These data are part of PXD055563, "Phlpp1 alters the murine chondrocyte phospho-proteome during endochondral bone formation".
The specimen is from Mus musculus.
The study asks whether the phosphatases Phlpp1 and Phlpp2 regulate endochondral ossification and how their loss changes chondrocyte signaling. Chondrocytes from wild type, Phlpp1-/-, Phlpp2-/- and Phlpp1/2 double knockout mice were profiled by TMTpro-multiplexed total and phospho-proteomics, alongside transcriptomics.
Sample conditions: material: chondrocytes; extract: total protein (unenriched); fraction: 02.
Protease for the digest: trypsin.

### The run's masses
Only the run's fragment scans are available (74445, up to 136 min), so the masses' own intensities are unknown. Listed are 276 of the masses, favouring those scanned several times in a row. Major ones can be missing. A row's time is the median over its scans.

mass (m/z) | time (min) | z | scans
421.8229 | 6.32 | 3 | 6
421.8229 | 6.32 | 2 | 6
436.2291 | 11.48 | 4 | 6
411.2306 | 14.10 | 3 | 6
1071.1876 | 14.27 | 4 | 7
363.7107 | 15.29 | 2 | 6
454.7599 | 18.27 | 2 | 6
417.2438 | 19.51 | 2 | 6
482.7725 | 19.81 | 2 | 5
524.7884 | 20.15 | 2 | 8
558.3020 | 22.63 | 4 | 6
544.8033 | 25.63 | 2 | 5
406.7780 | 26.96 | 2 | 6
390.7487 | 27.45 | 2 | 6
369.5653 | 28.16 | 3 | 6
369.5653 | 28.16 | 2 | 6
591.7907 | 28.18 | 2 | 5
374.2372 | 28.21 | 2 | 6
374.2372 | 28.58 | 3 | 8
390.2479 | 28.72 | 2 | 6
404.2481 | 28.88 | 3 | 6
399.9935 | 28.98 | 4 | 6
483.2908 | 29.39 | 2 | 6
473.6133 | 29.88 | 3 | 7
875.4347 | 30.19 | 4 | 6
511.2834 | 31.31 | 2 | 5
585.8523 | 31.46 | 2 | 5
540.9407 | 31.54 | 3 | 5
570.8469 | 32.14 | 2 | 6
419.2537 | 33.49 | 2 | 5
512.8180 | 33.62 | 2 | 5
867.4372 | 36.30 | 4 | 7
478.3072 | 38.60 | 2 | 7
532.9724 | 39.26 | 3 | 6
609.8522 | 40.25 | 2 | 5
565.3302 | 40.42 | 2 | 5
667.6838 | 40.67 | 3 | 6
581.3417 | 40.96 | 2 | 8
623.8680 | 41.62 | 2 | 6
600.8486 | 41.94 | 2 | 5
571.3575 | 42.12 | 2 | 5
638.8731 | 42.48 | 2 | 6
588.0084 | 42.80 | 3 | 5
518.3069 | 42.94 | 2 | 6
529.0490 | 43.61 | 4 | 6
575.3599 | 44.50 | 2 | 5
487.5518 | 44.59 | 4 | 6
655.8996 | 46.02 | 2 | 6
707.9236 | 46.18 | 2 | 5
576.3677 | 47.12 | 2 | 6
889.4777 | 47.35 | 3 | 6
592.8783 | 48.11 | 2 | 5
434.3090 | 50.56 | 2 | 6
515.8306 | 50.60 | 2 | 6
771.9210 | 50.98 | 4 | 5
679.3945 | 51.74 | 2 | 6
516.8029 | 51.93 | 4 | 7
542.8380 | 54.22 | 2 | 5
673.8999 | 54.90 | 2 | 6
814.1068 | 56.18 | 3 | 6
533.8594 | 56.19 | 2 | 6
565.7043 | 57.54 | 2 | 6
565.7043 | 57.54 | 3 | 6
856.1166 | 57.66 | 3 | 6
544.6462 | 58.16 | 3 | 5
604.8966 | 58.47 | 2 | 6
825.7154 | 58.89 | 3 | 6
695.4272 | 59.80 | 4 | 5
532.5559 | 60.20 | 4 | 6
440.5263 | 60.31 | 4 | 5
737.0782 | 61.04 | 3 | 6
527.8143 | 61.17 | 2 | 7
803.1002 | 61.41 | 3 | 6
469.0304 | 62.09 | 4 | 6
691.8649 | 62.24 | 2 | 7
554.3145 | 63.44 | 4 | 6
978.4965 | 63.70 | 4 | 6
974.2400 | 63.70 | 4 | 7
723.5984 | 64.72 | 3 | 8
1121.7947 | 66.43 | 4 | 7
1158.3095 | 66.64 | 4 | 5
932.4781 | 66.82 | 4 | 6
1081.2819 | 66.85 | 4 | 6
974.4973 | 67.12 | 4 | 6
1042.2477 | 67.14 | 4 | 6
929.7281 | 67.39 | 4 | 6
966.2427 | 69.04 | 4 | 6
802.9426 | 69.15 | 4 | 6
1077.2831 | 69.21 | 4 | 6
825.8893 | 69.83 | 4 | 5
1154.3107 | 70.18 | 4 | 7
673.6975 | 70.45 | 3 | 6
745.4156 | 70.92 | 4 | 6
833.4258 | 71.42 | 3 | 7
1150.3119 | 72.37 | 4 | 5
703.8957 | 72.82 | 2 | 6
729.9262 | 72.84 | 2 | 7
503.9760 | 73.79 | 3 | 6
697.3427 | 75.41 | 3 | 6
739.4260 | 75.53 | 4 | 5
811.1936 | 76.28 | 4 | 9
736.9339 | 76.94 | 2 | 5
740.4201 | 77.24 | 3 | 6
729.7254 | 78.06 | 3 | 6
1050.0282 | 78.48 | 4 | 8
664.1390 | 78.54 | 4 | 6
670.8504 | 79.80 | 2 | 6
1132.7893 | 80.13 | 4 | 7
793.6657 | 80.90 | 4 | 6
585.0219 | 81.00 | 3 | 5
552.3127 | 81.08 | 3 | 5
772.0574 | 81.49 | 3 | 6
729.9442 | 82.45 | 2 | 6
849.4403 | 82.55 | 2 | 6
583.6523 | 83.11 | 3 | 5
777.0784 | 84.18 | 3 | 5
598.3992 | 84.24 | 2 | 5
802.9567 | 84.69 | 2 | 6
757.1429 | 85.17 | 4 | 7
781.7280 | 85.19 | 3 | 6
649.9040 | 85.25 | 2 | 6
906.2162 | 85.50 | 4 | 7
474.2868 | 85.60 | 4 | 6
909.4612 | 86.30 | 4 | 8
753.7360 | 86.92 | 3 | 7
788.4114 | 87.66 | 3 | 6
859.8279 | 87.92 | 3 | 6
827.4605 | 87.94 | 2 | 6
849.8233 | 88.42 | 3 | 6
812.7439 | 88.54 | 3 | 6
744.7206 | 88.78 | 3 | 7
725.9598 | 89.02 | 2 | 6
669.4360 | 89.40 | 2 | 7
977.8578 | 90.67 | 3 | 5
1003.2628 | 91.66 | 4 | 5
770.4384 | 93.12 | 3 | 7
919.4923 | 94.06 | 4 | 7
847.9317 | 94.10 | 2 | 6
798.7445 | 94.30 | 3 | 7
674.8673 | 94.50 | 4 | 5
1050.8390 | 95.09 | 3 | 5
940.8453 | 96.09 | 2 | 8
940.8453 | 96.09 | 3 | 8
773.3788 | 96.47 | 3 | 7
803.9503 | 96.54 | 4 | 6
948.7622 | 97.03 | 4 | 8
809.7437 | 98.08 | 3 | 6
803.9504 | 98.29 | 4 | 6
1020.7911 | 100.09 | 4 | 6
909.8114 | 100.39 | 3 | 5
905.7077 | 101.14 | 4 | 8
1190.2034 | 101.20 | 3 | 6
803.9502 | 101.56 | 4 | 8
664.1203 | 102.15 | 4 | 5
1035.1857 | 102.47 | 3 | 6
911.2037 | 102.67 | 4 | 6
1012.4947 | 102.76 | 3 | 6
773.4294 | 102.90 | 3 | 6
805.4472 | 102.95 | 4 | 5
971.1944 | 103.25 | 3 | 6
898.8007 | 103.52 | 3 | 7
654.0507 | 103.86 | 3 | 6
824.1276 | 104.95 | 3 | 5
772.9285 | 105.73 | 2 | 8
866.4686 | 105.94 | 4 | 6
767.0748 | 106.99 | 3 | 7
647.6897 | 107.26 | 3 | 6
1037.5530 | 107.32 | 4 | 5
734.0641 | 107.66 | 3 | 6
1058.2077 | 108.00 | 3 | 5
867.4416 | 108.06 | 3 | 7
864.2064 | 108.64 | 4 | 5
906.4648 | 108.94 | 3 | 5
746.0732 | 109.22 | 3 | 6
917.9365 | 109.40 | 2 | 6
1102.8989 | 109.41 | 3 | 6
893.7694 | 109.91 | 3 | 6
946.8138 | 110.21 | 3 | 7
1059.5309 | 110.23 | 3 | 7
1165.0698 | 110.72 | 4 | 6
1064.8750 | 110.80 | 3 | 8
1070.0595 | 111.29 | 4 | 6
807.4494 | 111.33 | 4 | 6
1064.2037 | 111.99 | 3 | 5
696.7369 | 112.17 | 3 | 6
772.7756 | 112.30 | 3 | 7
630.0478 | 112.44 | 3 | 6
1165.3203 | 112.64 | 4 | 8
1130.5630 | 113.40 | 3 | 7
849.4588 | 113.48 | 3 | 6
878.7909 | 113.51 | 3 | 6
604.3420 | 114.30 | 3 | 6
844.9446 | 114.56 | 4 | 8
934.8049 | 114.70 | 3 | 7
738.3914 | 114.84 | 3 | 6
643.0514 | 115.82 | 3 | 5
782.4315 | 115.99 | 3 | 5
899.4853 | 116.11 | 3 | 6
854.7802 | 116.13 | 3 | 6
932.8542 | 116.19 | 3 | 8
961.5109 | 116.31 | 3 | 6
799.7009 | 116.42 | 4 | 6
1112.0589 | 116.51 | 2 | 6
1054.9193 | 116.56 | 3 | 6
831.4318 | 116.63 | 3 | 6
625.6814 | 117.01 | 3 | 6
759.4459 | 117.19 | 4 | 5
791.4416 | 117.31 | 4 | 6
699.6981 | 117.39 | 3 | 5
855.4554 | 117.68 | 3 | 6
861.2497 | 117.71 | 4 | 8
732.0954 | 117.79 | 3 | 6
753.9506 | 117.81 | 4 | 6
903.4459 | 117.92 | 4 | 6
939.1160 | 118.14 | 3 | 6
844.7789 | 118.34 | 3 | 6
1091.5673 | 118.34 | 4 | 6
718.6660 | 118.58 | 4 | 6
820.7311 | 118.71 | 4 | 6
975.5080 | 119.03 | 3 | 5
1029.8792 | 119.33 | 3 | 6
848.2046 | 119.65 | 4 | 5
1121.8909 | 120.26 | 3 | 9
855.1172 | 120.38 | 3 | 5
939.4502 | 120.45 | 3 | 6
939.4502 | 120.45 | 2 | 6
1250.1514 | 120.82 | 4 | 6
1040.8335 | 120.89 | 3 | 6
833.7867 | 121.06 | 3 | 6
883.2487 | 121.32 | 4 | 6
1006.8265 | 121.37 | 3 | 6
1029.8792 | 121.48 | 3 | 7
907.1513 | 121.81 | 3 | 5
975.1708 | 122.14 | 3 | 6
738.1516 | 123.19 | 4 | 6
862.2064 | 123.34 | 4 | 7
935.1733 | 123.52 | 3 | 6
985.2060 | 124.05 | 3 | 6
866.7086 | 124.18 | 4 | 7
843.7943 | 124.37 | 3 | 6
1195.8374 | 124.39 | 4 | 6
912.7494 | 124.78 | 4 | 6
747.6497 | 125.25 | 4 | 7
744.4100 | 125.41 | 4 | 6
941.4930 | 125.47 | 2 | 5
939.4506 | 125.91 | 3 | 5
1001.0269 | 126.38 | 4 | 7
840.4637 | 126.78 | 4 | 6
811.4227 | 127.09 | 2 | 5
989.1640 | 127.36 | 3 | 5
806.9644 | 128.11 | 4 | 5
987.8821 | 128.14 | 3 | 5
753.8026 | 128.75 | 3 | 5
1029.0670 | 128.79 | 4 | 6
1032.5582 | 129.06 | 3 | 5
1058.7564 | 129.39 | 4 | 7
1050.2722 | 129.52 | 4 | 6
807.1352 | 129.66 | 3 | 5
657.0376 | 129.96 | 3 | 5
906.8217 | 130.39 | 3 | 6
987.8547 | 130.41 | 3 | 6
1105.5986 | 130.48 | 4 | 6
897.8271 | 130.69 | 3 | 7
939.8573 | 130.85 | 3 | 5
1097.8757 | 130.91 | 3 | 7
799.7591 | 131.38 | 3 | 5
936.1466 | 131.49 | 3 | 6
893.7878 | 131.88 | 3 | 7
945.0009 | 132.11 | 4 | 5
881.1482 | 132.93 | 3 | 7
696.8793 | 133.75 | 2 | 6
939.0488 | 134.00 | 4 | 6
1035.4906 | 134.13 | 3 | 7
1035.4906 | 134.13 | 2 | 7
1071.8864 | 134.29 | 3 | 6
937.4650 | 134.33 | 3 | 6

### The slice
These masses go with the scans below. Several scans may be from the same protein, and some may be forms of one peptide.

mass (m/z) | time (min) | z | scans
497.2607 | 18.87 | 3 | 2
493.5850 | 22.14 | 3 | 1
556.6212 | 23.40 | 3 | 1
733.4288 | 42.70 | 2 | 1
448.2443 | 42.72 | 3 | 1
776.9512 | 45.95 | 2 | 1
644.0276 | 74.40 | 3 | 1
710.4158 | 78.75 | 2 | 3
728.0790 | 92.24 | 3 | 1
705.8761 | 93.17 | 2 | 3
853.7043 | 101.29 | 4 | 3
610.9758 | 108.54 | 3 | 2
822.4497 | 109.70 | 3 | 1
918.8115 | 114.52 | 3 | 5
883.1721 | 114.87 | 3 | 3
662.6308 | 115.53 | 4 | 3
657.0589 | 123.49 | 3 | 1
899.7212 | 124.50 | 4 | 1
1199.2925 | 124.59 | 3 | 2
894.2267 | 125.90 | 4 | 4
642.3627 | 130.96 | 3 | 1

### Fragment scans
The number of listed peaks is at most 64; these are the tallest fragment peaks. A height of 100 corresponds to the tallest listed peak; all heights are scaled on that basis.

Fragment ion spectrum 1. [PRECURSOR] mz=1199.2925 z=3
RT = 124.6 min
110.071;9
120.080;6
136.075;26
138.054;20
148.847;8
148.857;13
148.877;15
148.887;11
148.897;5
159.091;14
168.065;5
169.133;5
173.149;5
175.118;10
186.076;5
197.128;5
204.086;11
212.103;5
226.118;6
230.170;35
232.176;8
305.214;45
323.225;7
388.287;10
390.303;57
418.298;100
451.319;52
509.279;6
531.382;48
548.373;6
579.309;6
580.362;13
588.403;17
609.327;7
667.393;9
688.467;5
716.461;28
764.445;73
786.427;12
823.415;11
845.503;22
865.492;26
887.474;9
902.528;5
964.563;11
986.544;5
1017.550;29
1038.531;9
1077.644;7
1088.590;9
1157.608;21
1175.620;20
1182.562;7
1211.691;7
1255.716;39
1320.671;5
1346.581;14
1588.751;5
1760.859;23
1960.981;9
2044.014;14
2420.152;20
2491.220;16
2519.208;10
Putative IDs:
* (+304.21)-ILGQEGDASYLASEISTWDGVIVTPSEK(+304.21) + a sodium ion in place of a proton (+21.982 Da) (site open) [90%]
From: Interleukin enhancer-binding factor 2 (Ilf2, Q9CXY6)
Assigned peaks: y1 (451.319), y2 (580.362), y3 (667.393), y4 (764.445), y5 (865.492), y6 (964.563), y7 (1077.644), b1 (418.298), b2 (531.382), b3 (588.403), b4 (716.461), b5 (845.503), b6 (902.528), b7 (1017.550), b8 (1088.590), b9 (1175.620), b14 (1760.859), b16 (1960.981), b20 (2420.152), b21 (2519.208), b9-H2O (1157.608), b10-H2O (1320.671), b17-H2O (2044.014), a1 (390.303), a4 (688.467), a21 (2491.220), immonium Y (136.075), immonium W (159.091), whole tag (305.214)

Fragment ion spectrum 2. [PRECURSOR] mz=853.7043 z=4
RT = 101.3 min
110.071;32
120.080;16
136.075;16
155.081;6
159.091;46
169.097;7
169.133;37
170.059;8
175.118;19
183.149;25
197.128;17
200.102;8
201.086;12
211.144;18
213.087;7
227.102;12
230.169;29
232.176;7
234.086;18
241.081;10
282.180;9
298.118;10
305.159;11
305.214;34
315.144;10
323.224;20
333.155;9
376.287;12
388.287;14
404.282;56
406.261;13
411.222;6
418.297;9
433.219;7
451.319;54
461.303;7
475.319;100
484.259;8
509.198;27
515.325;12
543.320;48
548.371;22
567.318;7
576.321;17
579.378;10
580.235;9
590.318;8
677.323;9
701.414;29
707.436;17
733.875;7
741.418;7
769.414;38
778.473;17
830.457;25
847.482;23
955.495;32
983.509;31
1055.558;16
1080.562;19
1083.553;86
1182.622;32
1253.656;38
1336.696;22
Putative IDs:
* (+304.21)-THPEWQVATEPIAEWQNIQAAGAQK(+304.21) [90%]
From: Deoxyguanosine kinase, mitochondrial (Dguok, Q9QX60)
Assigned peaks: y1 (451.319), y2 (579.378), y4 (707.436), y5 (778.473), b1 (406.261), b2 (543.320), b4 (769.414), b5 (955.495), b6 (1083.553), b7 (1182.622), b8 (1253.656), b9-H2O (1336.696), a2 (515.325), a4 (741.418), a6 (1055.558), internal AAG (200.102), internal PIA (282.180), internal EPIA (411.222), immonium H (110.071), immonium W (159.091), whole tag (305.214)

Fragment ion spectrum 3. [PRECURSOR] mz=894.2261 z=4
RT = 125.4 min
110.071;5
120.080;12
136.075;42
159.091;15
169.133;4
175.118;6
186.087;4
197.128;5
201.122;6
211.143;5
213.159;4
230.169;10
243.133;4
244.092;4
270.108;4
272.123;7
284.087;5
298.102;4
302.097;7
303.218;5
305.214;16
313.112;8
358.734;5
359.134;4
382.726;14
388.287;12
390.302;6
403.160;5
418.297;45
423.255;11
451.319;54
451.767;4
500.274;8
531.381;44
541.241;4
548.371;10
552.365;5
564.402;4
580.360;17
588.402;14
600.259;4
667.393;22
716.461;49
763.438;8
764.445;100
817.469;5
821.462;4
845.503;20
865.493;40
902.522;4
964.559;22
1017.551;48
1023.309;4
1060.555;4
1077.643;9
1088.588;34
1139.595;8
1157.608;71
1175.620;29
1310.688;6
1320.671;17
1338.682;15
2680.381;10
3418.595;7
Against scan 1, this peptide measures about 21.98 Da lighter. Shared peaks include that scan's b9, y1, y2, y3, y4, y5, y6 and y7.
Putative IDs:
* (+304.21)-ILGQEGDASYLASEISTWDGVIVTPSEK(+304.21) [99%]
From: Interleukin enhancer-binding factor 2 (Ilf2, Q9CXY6)
Assigned peaks: y1 (451.319), y2 (580.360), y3 (667.393), y4 (764.445), y4 2+ (382.726), y5 (865.493), y6 (964.559), y7 (1077.643), b1 (418.297), b2 (531.381), b3 (588.402), b4 (716.461), b5 (845.503), b6 (902.522), b7 (1017.551), b8 (1088.588), b9 (1175.620), b10 (1338.682), b9-H2O (1157.608), b10-H2O (1320.671), a1 (390.302), a10 (1310.688), internal GQ (186.087), internal IS (201.122), internal VI (213.159), internal EI (243.133), internal GDA (244.092), internal DGV (272.123), internal EGD-H2O (284.087), internal EGD (302.097), internal WDG (359.134), internal TWD (403.160), immonium Y (136.075), immonium W (159.091), whole tag (305.214)

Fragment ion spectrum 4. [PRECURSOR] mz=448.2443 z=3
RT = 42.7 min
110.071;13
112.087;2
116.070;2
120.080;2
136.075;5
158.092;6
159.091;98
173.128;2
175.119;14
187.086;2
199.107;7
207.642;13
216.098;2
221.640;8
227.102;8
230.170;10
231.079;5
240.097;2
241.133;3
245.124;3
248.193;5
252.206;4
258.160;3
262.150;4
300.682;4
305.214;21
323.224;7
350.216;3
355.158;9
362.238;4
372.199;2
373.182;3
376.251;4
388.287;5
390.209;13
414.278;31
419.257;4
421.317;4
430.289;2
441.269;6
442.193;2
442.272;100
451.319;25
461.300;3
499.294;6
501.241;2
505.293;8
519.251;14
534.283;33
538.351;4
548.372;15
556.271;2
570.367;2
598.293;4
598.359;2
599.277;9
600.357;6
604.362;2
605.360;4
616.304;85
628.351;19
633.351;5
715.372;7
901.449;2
Putative IDs:
* (+304.21)-HWVPEQSR [99%]
From: GDH/6PGL endoplasmic bifunctional protein (H6pd, Q8CFX1)
Assigned peaks: y1 (175.119), y2 (262.150), y3 (390.209), y4 (519.251), y5 (616.304), y6 (715.372), y7 (901.449), b1 (442.272), b1 2+ (221.640), b2 (628.351), y1-NH3 (158.092), y2-NH3 (245.124), y3-H2O (372.199), y3-NH3 (373.182), y4-H2O (501.241), y5-H2O (598.293), y5-NH3 (599.277), a1 (414.278), a2 (600.357), internal PE-CO (199.107), internal QS (216.098), internal PE (227.102), internal PEQ (355.158), internal PEQS (442.193), immonium H (110.071), immonium R-NH3 (112.087), immonium W (159.091), whole tag (305.214)

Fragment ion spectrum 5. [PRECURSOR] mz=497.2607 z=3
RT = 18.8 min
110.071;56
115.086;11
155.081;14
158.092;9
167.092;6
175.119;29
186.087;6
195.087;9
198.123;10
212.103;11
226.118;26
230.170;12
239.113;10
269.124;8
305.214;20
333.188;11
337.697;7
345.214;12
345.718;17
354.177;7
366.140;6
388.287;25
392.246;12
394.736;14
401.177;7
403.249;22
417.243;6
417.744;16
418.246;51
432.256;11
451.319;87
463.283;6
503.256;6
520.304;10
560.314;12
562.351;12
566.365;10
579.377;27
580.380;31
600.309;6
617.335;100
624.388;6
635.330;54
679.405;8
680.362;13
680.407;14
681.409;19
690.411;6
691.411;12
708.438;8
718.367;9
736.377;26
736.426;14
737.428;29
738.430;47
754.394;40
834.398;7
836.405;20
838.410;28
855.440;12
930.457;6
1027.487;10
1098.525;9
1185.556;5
Putative IDs:
* (+304.21)-SAGDTHGQVGTR [99%]
From: Activin receptor type-2A (Acvr2a, P27038)
Assigned peaks: y1 (175.119), y3 (333.188), y4 (432.256), y5 (560.314), y6 (617.335), y7 (754.394), y8 (855.440), y10 (1027.487), y11 (1098.525), b1 (392.246), b2 (463.283), b3 (520.304), b4 (635.330), b5 (736.377), b7 (930.457), y1-NH3 (158.092), y6-NH3 (600.309), y8-NH3 (838.410), b5-H2O (718.367), immonium H (110.071), whole tag (305.214)

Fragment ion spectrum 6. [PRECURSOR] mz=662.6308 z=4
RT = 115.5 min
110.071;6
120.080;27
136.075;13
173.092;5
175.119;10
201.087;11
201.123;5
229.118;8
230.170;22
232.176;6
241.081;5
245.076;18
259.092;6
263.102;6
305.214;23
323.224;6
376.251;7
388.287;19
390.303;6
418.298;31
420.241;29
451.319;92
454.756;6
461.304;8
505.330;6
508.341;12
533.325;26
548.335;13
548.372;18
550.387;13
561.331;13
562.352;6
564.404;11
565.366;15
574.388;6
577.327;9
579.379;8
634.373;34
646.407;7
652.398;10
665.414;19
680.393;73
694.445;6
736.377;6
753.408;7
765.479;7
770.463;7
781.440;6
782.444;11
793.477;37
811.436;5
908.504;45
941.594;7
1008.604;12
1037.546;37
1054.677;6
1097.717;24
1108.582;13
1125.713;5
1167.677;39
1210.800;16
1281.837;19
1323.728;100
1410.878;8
Putative IDs:
* (+304.21)-IFDIDEAEEAIK(+304.21)DVK(+304.21) [99%]
From: Eukaryotic translation initiation factor 2 subunit 2 (Eif2s2, Q99L45)
Assigned peaks: y1 (451.319), y2 (550.387), y3 (665.414), y4 (1097.717), y5 (1210.800), y6 (1281.837), y7 (1410.878), y8 2+ (770.463), b1 (418.298), b2 (565.366), b3 (680.393), b4 (793.477), b5 (908.504), b6 (1037.546), b7 (1108.582), a1 (390.303), a3 (652.398), a4 (765.479), internal EA-CO (173.092), internal EA (201.087), internal DI-CO (201.123), internal DI (229.118), internal EE-H2O (241.081), internal DE (245.076), internal EE (259.092), internal FD (263.102), internal K(+304.21)D (548.335), immonium F (120.080), whole tag (305.214)

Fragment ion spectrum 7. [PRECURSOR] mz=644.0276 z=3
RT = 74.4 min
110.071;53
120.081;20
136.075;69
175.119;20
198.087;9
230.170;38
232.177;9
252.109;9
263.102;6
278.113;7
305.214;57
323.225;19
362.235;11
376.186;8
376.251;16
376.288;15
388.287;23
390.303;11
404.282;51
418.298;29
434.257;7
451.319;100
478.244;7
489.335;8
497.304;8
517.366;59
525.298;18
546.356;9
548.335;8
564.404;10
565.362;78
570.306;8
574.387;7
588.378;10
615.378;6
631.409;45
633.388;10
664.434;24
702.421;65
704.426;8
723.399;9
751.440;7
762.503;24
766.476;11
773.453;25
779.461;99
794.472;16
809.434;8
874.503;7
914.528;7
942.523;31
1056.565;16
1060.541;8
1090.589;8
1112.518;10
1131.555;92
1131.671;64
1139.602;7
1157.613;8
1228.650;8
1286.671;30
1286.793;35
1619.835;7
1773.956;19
Putative IDs:
* (+304.21)-VIFDYNTAHNK(+304.21) [99%]
From: E3 ubiquitin/ISG15 ligase TRIM25 (Trim25, Q61510)
Assigned peaks: y1 (451.319), y2 (565.362), y3 (702.421), y4 (773.453), y5 (874.503), b1 (404.282), b2 (517.366), b3 (664.434), b4 (779.461), b5 (942.523), b6 (1056.565), b7 (1157.613), b8 (1228.650), y2-NH3 (548.335), b7-H2O (1139.602), a1 (376.288), a5 (914.528), internal HN (252.109), internal FD (263.102), internal YN (278.113), internal IFD (376.186), immonium H (110.071), immonium F (120.081), immonium Y (136.075), whole tag (305.214)

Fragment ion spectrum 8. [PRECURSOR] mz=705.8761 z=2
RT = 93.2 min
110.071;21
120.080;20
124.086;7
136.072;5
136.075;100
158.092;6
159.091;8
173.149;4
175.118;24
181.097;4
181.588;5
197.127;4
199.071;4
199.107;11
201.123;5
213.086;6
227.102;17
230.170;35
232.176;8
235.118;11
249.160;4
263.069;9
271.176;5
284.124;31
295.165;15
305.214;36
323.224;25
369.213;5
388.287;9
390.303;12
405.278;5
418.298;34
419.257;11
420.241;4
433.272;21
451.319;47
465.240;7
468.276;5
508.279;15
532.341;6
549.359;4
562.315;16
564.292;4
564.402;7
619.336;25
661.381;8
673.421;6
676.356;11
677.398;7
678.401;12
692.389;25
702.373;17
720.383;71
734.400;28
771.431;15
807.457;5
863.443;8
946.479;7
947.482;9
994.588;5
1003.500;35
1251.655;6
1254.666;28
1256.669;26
Putative IDs:
* (+304.21)-QEGTPEGLYL [99%]
From: 26S proteasome regulatory subunit 4 (Psmc1, P62192)
Assigned peaks: y2 (295.165), b1 (433.272), b2 (562.315), b3 (619.336), b4 (720.383), b6 (946.479), b7 (1003.500), b4-H2O (702.373), a1 (405.278), a4 (692.389), internal PEG (284.124), immonium Y (136.075), whole tag (305.214)

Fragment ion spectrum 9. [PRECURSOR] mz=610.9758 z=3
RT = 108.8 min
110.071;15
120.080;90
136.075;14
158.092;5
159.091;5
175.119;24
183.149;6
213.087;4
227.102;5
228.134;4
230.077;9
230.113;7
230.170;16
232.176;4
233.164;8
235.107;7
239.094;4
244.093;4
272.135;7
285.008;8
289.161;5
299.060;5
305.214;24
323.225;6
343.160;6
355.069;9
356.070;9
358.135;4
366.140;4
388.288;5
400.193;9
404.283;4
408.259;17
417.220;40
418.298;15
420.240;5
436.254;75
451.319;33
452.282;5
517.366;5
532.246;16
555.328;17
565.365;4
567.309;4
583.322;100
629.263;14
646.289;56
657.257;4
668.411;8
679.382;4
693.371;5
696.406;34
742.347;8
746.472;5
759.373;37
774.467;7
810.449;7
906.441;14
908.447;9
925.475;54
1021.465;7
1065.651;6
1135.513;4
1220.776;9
Putative IDs:
* (+304.21)-MFLNDFLNDQNR [99%]
From: Hydroxymethylglutaryl-CoA synthase, cytoplasmic (Hmgcs1, Q8JZK9)
Assigned peaks: y1 (175.119), y2 (289.161), y3 (417.220), y4 (532.246), y5 (646.289), y6 (759.373), y7 (906.441), y8 (1021.465), y9 (1135.513), b1 (436.254), b2 (583.322), b3 (696.406), b4 (810.449), b5 (925.475), y1-NH3 (158.092), y2-NH3 (272.135), y3-NH3 (400.193), y5-NH3 (629.263), y6-NH3 (742.347), b5-NH3 (908.447), a1 (408.259), a2 (555.328), a3 (668.411), internal LN (228.134), internal ND (230.077), internal DQ (244.093), internal LND (343.160), internal NDQ (358.135), immonium F (120.080), whole tag (305.214)

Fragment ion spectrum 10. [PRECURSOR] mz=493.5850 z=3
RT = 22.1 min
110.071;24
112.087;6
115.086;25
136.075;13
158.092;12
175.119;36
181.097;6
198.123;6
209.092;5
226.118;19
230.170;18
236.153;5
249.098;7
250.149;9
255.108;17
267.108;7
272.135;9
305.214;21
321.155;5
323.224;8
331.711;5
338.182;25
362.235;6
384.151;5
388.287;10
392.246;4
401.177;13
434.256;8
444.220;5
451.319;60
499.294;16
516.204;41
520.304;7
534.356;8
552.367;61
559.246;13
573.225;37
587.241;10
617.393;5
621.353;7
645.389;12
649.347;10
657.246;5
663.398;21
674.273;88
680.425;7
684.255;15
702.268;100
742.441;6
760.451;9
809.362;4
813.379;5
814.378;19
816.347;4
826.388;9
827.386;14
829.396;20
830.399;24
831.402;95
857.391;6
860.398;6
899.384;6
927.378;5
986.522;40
Putative IDs:
* DREDGEPQTK(+304.21) [99%]
From: Coiled-coil domain-containing protein 12 (Ccdc12, Q8R344)
Assigned peaks: y1 (451.319), y2 (552.367), y3 (680.425), b2 (272.135), b3 (401.177), b4 (516.204), b5 (573.225), b6 (702.268), b8 (927.378), y2-H2O (534.356), y3-NH3 (663.398), y3-H2O 2+ (331.711), y4-NH3 (760.451), b2-NH3 (255.108), b3-NH3 (384.151), b6-H2O (684.255), a6 (674.273), a8 (899.384), immonium R-NH3 (112.087), whole tag (305.214)

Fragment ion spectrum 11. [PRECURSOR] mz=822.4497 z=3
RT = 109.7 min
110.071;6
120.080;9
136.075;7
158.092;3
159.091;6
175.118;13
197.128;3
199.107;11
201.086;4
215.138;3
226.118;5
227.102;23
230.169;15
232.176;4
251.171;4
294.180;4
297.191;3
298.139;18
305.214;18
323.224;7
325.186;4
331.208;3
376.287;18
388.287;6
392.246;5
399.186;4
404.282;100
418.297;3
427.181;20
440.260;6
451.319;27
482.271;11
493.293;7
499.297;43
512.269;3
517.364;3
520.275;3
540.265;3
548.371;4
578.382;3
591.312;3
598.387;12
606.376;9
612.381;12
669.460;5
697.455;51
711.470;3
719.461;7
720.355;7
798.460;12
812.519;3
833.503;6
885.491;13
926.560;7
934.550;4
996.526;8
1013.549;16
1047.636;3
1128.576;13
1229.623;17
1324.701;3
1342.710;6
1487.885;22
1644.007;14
Putative IDs:
* (+304.21)-VPPVPEAELTDQSWLPAGVR [99%]
From: Nucleolar protein 6 (Nol6, Q8R5K4)
Assigned peaks: y1 (175.118), y3 (331.208), y5 (499.297), y6 (612.381), y7 (798.460), y8 (885.491), y9 (1013.549), y10 (1128.576), y11 (1229.623), y12 (1342.710), b1 (404.282), b3 (598.387), b4 (697.455), y1-NH3 (158.092), y5-NH3 (482.271), y9-NH3 (996.526), y12-H2O (1324.701), a1 (376.287), a4 (669.460), internal PV (197.128), internal PE-CO (199.107), internal EA (201.086), internal LT (215.138), internal PAG (226.118), internal PE (227.102), internal PPV (294.180), internal PEA (298.139), internal PAGV (325.186), internal PEAE (427.181), internal PPVPE (520.275), internal PEAEL (540.265), internal PPVPEA (591.312), immonium W (159.091), whole tag (305.214)

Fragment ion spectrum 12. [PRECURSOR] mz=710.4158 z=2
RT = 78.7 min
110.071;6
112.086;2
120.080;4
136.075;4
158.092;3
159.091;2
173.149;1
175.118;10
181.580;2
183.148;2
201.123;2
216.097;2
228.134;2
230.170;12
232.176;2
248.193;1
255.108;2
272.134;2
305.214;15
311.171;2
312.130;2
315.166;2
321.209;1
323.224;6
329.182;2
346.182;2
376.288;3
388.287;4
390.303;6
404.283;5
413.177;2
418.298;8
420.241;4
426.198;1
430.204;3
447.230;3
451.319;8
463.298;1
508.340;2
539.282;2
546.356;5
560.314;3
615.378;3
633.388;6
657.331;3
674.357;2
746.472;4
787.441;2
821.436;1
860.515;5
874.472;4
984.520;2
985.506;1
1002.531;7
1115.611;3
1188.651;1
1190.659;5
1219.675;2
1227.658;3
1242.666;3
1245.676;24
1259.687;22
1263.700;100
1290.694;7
Putative IDs:
* (+304.21)-LQSLNLTGNR [99%]
From: Leucine-rich repeat-containing protein 47 (Lrrc47, Q505F5)
Assigned peaks: y1 (175.118), y3 (346.182), y4 (447.230), y5 (560.314), y6 (674.357), y7 (787.441), y8 (874.472), y9 (1002.531), b1 (418.298), b2 (546.356), b3 (633.388), b4 (746.472), b5 (860.515), y1-NH3 (158.092), y2-NH3 (272.134), y4-NH3 (430.204), y6-NH3 (657.331), y9-H2O (984.520), y9-NH3 (985.506), b3-H2O (615.378), a1 (390.303), internal QSL-H2O (311.171), internal SLN (315.166), internal QSL (329.182), immonium R-NH3 (112.086), whole tag (305.214)

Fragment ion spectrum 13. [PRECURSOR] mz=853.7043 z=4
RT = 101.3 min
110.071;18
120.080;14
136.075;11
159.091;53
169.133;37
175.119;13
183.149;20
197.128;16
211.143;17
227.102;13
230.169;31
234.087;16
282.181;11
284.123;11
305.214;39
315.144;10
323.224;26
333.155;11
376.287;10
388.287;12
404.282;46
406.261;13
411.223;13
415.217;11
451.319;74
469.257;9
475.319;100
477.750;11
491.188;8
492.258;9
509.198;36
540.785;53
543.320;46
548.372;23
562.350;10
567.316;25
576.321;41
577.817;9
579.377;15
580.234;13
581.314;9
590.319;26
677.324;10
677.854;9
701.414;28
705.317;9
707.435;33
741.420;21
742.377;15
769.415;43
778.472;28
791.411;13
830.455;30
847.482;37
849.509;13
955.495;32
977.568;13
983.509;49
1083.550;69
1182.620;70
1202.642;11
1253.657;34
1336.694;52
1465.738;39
Same precursor as scan 2 and at about the same time. The peaks in common include that scan's b5, b6, b7, b8, y1, y2, y4 and y5.
Putative IDs:
* (+304.21)-THPEWQVATEPIAEWQNIQAAGAQK(+304.21) [99%]
From: Deoxyguanosine kinase, mitochondrial (Dguok, Q9QX60)
Assigned peaks: y1 (451.319), y2 (579.377), y4 (707.435), y5 (778.472), y6 (849.509), y7 (977.568), b1 (406.261), b2 (543.320), b4 (769.415), b5 (955.495), b6 (1083.550), b7 (1182.620), b8 (1253.657), b9 2+ (677.854), b10 2+ (742.377), y2-NH3 (562.350), b9-H2O (1336.694), b10-H2O (1465.738), a4 (741.420), internal PI-CO (183.149), internal PI (211.143), internal PE (227.102), internal PIA (282.181), internal WQ (315.144), internal EPIA (411.223), immonium H (110.071), immonium W (159.091), whole tag (305.214)

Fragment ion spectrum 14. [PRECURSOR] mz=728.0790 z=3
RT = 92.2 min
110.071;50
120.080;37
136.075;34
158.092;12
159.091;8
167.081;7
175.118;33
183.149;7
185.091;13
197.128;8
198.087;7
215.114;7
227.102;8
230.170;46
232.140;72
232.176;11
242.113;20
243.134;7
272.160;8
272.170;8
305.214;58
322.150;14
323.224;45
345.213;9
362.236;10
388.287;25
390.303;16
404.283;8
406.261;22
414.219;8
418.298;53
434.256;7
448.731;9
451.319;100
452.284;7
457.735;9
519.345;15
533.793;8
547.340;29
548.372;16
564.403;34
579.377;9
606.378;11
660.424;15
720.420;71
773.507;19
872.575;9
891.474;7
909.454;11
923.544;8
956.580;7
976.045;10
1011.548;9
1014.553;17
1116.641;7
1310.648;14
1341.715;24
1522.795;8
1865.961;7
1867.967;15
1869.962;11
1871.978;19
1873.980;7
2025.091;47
Putative IDs:
* (+304.21)-LEILVEDK(+304.21)ETGDGR [99%]
From: Mediator of RNA polymerase II transcription subunit 14 (Med14, A2ABV5)
Assigned peaks: y1 (175.118), y2 (232.140), y7 2+ (533.793), y9 (1310.648), y11 (1522.795), b1 (418.298), b2 (547.340), b3 (660.424), b4 (773.507), b5 (872.575), b7 (1116.641), b12 2+ (976.045), y1-NH3 (158.092), y2-NH3 (215.114), a1 (390.303), a2 (519.345), internal K(+304.21)ETG (720.420), whole tag (305.214)

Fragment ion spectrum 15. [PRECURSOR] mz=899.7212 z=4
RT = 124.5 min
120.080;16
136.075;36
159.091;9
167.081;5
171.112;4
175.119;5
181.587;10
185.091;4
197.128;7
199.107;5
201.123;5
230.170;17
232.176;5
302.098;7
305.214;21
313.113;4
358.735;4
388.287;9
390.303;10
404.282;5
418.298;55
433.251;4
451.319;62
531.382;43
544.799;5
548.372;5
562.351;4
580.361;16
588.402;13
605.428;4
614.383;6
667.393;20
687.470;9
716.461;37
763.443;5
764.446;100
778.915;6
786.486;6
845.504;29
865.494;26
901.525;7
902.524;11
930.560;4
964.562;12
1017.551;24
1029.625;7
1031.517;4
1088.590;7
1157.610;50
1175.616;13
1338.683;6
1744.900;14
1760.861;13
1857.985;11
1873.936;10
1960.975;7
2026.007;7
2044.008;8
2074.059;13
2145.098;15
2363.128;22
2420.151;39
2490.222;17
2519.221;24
The same neutral mass as scan 1, at another charge and at about the same time. The peaks in common include that scan's b20, b21, y1, y2, y3, y4, y5 and y6.
Putative IDs:
* (+304.21)-ILGQEGDASYLASEISTWDGVIVTPSEK(+304.21), carrying a sodium ion in place of a proton (+21.982 Da) at an undetermined site [90%]
From: Interleukin enhancer-binding factor 2 (Ilf2, Q9CXY6)
Assigned peaks: y1 (451.319), y2 (580.361), y3 (667.393), y4 (764.446), y5 (865.494), y5 2+ (433.251), y6 (964.562), y16 (2074.059), y17 (2145.098), b1 (418.298), b2 (531.382), b3 (588.402), b4 (716.461), b5 (845.504), b6 (902.524), b7 (1017.551), b8 (1088.590), b9 (1175.616), b10 (1338.683), b14 (1760.861), b15 (1873.936), b16 (1960.975), b19 (2363.128), b20 (2420.151), b21 (2519.221), y2-H2O (562.351), b9-H2O (1157.610), b17-H2O (2044.008), a1 (390.303), internal PS-H2O (167.081), internal LG (171.112), internal PS (185.091), internal TP (199.107), internal IS (201.123), internal EGD (302.098), immonium Y (136.075), immonium W (159.091), whole tag (305.214)

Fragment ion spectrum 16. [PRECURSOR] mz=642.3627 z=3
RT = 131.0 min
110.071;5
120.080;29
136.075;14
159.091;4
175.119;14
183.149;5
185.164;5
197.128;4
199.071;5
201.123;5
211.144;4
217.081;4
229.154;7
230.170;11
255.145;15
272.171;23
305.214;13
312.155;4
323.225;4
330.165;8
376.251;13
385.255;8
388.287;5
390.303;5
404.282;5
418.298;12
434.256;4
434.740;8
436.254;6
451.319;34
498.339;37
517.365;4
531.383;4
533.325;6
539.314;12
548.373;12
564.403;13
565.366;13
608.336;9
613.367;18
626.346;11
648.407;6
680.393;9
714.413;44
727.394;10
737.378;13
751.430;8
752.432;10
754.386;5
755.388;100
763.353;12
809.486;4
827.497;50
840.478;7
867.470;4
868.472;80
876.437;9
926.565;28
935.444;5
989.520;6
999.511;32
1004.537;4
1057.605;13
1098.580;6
Putative IDs:
* (+304.21)-AYSELMVLTDLLPR [99%]
From: Mediator of RNA polymerase II transcription subunit 14 (Med14, A2ABV5)
Assigned peaks: y1 (175.119), y2 (272.171), y3 (385.255), y4 (498.339), y5 (613.367), y6 (714.413), y7 (827.497), y8 (926.565), y9 (1057.605), b1 (376.251), b2 (539.314), b3 (626.346), b4 (755.388), b5 (868.472), b6 (999.511), b7 (1098.580), y2-NH3 (255.145), y7-H2O (809.486), b3-H2O (608.336), b4-H2O (737.378), a4 (727.394), a5 (840.478), internal LP-CO (183.149), internal SE-H2O (199.071), internal LP (211.144), internal SE (217.081), internal SEL-H2O (312.155), internal SEL (330.165), immonium Y (136.075), whole tag (305.214)

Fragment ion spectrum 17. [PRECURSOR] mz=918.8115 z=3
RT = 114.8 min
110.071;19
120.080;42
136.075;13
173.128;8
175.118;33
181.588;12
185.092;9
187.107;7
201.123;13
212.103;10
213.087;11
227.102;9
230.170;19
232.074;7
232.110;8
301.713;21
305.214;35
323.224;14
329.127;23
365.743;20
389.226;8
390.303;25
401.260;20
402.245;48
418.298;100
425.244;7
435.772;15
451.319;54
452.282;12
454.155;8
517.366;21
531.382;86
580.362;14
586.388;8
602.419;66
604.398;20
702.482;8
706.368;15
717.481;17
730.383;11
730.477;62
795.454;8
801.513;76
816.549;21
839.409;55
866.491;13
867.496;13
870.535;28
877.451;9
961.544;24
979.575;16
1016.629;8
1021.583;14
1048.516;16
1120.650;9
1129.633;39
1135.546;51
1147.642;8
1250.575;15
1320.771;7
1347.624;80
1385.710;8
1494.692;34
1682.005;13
Putative IDs:
* (+304.21)-LIAQAC(+57.02)VSIFPDSGNFNVDNIR [99%]
From: T-complex protein 1 subunit theta (Cct8, P42932)
Assigned peaks: y1 (175.118), y3 (402.245), y6 (730.383), y7 (877.451), y9 (1048.516), y10 (1135.546), y11 (1250.575), y12 (1347.624), y13 (1494.692), b1 (418.298), b2 (531.382), b3 (602.419), b4 (730.477), b5 (801.513), b6 (961.544), b8 (1147.642), b8-H2O (1129.633), a1 (390.303), a4 (702.482), internal SI-CO (173.128), internal PD-CO (185.092), internal VS (187.107), internal SI (201.123), internal PD (213.087), internal AC(+57.02) (232.074), immonium F (120.080), whole tag (305.214)

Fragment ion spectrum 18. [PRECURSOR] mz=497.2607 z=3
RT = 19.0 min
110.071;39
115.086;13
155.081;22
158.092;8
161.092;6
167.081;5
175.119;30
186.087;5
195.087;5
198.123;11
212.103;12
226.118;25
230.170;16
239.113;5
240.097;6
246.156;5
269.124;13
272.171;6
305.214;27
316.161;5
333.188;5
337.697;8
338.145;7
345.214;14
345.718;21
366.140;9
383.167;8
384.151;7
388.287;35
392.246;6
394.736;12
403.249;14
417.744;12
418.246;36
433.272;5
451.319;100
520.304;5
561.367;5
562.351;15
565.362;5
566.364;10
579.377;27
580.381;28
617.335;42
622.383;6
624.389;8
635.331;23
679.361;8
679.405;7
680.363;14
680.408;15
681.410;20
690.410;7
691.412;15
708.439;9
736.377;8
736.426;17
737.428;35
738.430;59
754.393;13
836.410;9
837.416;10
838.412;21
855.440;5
Same precursor as scan 5 and at about the same time. Shared peaks include scan 5's b3, b4, b5, y1, y3, y6, y7 and y8.
Putative IDs:
* (+304.21)-SAGDTHGQVGTR [99%]
From: Activin receptor type-2A (Acvr2a, P27038)
Assigned peaks: y1 (175.119), y3 (333.188), y6 (617.335), y7 (754.393), y8 (855.440), b1 (392.246), b3 (520.304), b4 (635.331), b5 (736.377), y1-NH3 (158.092), y3-NH3 (316.161), y8-NH3 (838.412), immonium H (110.071), whole tag (305.214)

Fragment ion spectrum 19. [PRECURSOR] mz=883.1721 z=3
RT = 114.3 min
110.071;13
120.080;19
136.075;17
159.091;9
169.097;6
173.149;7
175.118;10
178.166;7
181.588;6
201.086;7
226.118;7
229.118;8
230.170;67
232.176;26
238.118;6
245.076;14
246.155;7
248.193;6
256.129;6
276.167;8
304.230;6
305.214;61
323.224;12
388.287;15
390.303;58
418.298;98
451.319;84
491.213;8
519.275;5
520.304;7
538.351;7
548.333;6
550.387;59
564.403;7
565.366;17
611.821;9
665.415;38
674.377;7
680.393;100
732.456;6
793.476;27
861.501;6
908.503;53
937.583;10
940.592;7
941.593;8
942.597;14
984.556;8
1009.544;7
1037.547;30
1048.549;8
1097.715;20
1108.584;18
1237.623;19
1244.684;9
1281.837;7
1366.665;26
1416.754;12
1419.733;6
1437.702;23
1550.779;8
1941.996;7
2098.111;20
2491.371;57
Same neutral mass as scan 6, in a different charge state. The peaks in common include that scan's b5, b6, b7, y1, y2, y3, y4 and y6.
Putative IDs:
* (+304.21)-IFDIDEAEEAIK(+304.21)DVK(+304.21) [99%]
From: Eukaryotic translation initiation factor 2 subunit 2 (Eif2s2, Q99L45)
Assigned peaks: y1 (451.319), y2 (550.387), y3 (665.415), y4 (1097.715), y6 (1281.837), y12 2+ (984.556), b1 (418.298), b2 (565.366), b3 (680.393), b4 (793.476), b5 (908.503), b6 (1037.547), b7 (1108.584), b8 (1237.623), b9 (1366.665), b10 (1437.702), b11 (1550.779), b13 (2098.111), y10-H2O 2+ (861.501), a1 (390.303), a6 (1009.544), internal EA (201.086), internal DI (229.118), internal DE (245.076), internal FDID (491.213), internal K(+304.21)D (548.333), internal AIK(+304.21)D (732.456), immonium F (120.080), whole tag (305.214)

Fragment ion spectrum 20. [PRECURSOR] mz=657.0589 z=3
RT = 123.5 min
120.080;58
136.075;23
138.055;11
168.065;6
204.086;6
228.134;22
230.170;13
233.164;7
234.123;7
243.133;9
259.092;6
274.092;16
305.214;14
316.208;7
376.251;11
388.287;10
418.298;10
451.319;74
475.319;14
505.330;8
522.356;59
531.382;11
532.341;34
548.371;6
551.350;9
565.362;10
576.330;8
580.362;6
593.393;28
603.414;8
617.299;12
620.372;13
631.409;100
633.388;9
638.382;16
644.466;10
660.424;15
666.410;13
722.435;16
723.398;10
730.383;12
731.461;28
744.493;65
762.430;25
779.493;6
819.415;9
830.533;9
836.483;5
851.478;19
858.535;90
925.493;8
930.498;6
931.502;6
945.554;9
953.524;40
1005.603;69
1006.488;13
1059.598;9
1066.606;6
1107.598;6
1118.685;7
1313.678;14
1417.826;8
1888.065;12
Putative IDs:
* (+304.21)-AVGVLNFLEEAAK(+304.21) [99%]
From: tRNA pseudouridine synthase-like 1 (Pusl1, A2ADA5)
Assigned peaks: y1 (451.319), y2 (522.356), y3 (593.393), y4 (722.435), y5 (851.478), b1 (376.251), b2 (475.319), b3 (532.341), b4 (631.409), b5 (744.493), b6 (858.535), b7 (1005.603), b8 (1118.685), y2-NH3 (505.330), a4 (603.414), internal LN (228.134), internal LE (243.133), internal EE (259.092), immonium F (120.080), whole tag (305.214)

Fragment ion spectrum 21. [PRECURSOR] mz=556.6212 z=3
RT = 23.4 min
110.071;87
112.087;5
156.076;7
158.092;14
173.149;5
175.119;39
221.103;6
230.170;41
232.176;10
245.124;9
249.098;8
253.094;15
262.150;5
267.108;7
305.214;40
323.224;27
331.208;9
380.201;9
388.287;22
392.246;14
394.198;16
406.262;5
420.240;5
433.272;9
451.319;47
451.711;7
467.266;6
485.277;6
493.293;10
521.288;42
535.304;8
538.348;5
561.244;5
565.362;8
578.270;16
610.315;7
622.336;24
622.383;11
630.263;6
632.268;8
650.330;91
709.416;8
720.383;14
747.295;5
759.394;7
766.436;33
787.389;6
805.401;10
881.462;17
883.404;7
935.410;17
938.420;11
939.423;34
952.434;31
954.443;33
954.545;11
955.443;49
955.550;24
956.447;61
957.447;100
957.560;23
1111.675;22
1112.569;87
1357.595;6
Putative IDs:
* (+304.21)-SEEHN(+0.98)GSGNK(+304.21) [99%]
From: E3 ubiquitin/ISG15 ligase TRIM25 (Trim25, Q61510)
Assigned peaks: y1 (451.319), y2 (565.362), y3 (622.383), y4 (709.416), y5 (766.436), y6 (881.462), b1 (392.246), b2 (521.288), b3 (650.330), b4 (787.389), b4 2+ (394.198), b5 2+ (451.711), a2 (493.293), a3 (622.336), a4 (759.394), immonium H (110.071), whole tag (305.214)

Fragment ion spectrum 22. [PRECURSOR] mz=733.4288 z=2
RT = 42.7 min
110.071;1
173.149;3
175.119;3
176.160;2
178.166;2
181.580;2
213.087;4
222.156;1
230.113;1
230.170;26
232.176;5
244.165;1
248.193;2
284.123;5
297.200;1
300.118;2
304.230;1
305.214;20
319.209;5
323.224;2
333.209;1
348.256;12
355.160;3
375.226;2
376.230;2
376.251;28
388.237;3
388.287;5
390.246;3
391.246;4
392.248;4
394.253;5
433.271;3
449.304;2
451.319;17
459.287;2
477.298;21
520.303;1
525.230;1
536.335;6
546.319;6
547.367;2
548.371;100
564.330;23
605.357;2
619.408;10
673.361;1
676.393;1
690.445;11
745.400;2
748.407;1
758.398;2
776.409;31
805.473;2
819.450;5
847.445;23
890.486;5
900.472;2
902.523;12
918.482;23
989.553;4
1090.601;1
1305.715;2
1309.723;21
Putative IDs:
* (+304.21)-ATSPDAAPK(+304.21) [99%]
From: E3 ubiquitin/ISG15 ligase TRIM25 (Trim25, Q61510)
Assigned peaks: y1 (451.319), y2 (548.371), y3 (619.408), y4 (690.445), y5 (805.473), y6 (902.523), y7 (989.553), y8 (1090.601), b1 (376.251), b2 (477.298), b3 (564.330), b5 (776.409), b6 (847.445), b7 (918.482), b2-H2O (459.287), b3-H2O (546.319), b5-H2O (758.398), b7-H2O (900.472), a1 (348.256), a2 (449.304), a3 (536.335), a6 (819.450), a7 (890.486), internal PD (213.087), internal PDA (284.123), internal SPD (300.118), internal PDAA (355.160), whole tag (305.214)

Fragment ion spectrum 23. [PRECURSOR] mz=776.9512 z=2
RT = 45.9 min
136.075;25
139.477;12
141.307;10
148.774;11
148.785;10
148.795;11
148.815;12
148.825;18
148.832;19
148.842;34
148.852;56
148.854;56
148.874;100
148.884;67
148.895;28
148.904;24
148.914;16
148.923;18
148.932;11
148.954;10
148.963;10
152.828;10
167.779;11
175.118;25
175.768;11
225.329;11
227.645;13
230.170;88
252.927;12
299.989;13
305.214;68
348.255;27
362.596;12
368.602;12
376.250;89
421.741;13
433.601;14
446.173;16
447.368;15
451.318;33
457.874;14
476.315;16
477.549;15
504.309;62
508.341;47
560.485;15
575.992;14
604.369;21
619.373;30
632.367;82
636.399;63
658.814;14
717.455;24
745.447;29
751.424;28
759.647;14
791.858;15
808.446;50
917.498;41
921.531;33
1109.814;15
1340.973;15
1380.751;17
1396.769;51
Putative IDs:
* (+304.21)-AQQLGDQGK(+304.21) [99%]
From: Phosphopentomutase (Pgm2, Q7TSV4)
Assigned peaks: y1 (451.318), y2 (508.341), y3 (636.399), y4 (751.424), y5 (808.446), y6 (921.531), b1 (376.250), b2 (504.309), b3 (632.367), b4 (745.447), b6 (917.498), y3-NH3 (619.373), a1 (348.255), a2 (476.315), a3 (604.369), a4 (717.455), whole tag (305.214)

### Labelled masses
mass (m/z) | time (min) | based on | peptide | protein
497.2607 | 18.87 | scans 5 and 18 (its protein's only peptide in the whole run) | (+304.21)-SAGDTHGQVGTR | Acvr2a (rests on one peptide)
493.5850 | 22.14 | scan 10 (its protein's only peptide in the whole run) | DREDGEPQTK(+304.21) | Ccdc12 (rests on one peptide)
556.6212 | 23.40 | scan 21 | (+304.21)-SEEHN(+0.98)GSGNK(+304.21) | Trim25
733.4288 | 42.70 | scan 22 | (+304.21)-ATSPDAAPK(+304.21) | Trim25
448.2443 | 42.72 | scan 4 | (+304.21)-HWVPEQSR | H6pd
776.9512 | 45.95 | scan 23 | (+304.21)-AQQLGDQGK(+304.21) | Pgm2
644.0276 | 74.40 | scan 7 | (+304.21)-VIFDYNTAHNK(+304.21) | Trim25
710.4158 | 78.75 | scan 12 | (+304.21)-LQSLNLTGNR | Lrrc47
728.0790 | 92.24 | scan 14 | (+304.21)-LEILVEDK(+304.21)ETGDGR | Med14
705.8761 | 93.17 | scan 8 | (+304.21)-QEGTPEGLYL | Psmc1
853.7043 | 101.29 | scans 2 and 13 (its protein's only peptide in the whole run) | (+304.21)-THPEWQVATEPIAEWQNIQAAGAQK(+304.21) | Dguok (rests on one peptide)
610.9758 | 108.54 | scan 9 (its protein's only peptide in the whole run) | (+304.21)-MFLNDFLNDQNR | Hmgcs1 (rests on one peptide)
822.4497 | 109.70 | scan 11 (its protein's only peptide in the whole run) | (+304.21)-VPPVPEAELTDQSWLPAGVR | Nol6 (rests on one peptide)
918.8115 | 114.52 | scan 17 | (+304.21)-LIAQAC(+57.02)VSIFPDSGNFNVDNIR | Cct8
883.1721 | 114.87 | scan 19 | (+304.21)-IFDIDEAEEAIK(+304.21)DVK(+304.21) | Eif2s2
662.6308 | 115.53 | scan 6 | (+304.21)-IFDIDEAEEAIK(+304.21)DVK(+304.21) | Eif2s2
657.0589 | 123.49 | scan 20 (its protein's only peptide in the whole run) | (+304.21)-AVGVLNFLEEAAK(+304.21) | Pusl1 (rests on one peptide)
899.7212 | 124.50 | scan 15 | (+304.21)-ILGQEGDASYLASEISTWDGVIVTPSEK(+304.21) + a sodium ion in place of a proton (+21.982 Da) (site open) | Ilf2
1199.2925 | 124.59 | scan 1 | (+304.21)-ILGQEGDASYLASEISTWDGVIVTPSEK(+304.21) with a sodium ion in place of a proton (+21.982 Da); the site is not settled | Ilf2
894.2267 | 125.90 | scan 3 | (+304.21)-ILGQEGDASYLASEISTWDGVIVTPSEK(+304.21) | Ilf2
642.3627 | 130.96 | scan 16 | (+304.21)-AYSELMVLTDLLPR | Med14

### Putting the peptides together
- Scans 7, 21 and 22: 3 peptides of E3 ubiquitin/ISG15 ligase TRIM25 (Trim25, Q61510). These scans cover residues 358-367, 422-430 and 464-474 of its 634 residues.
- Scans 14 and 16: 2 peptides of Mediator of RNA polymerase II transcription subunit 14 (Med14, A2ABV5). These scans cover residues 68-81 and 256-269 of its 1459 residues.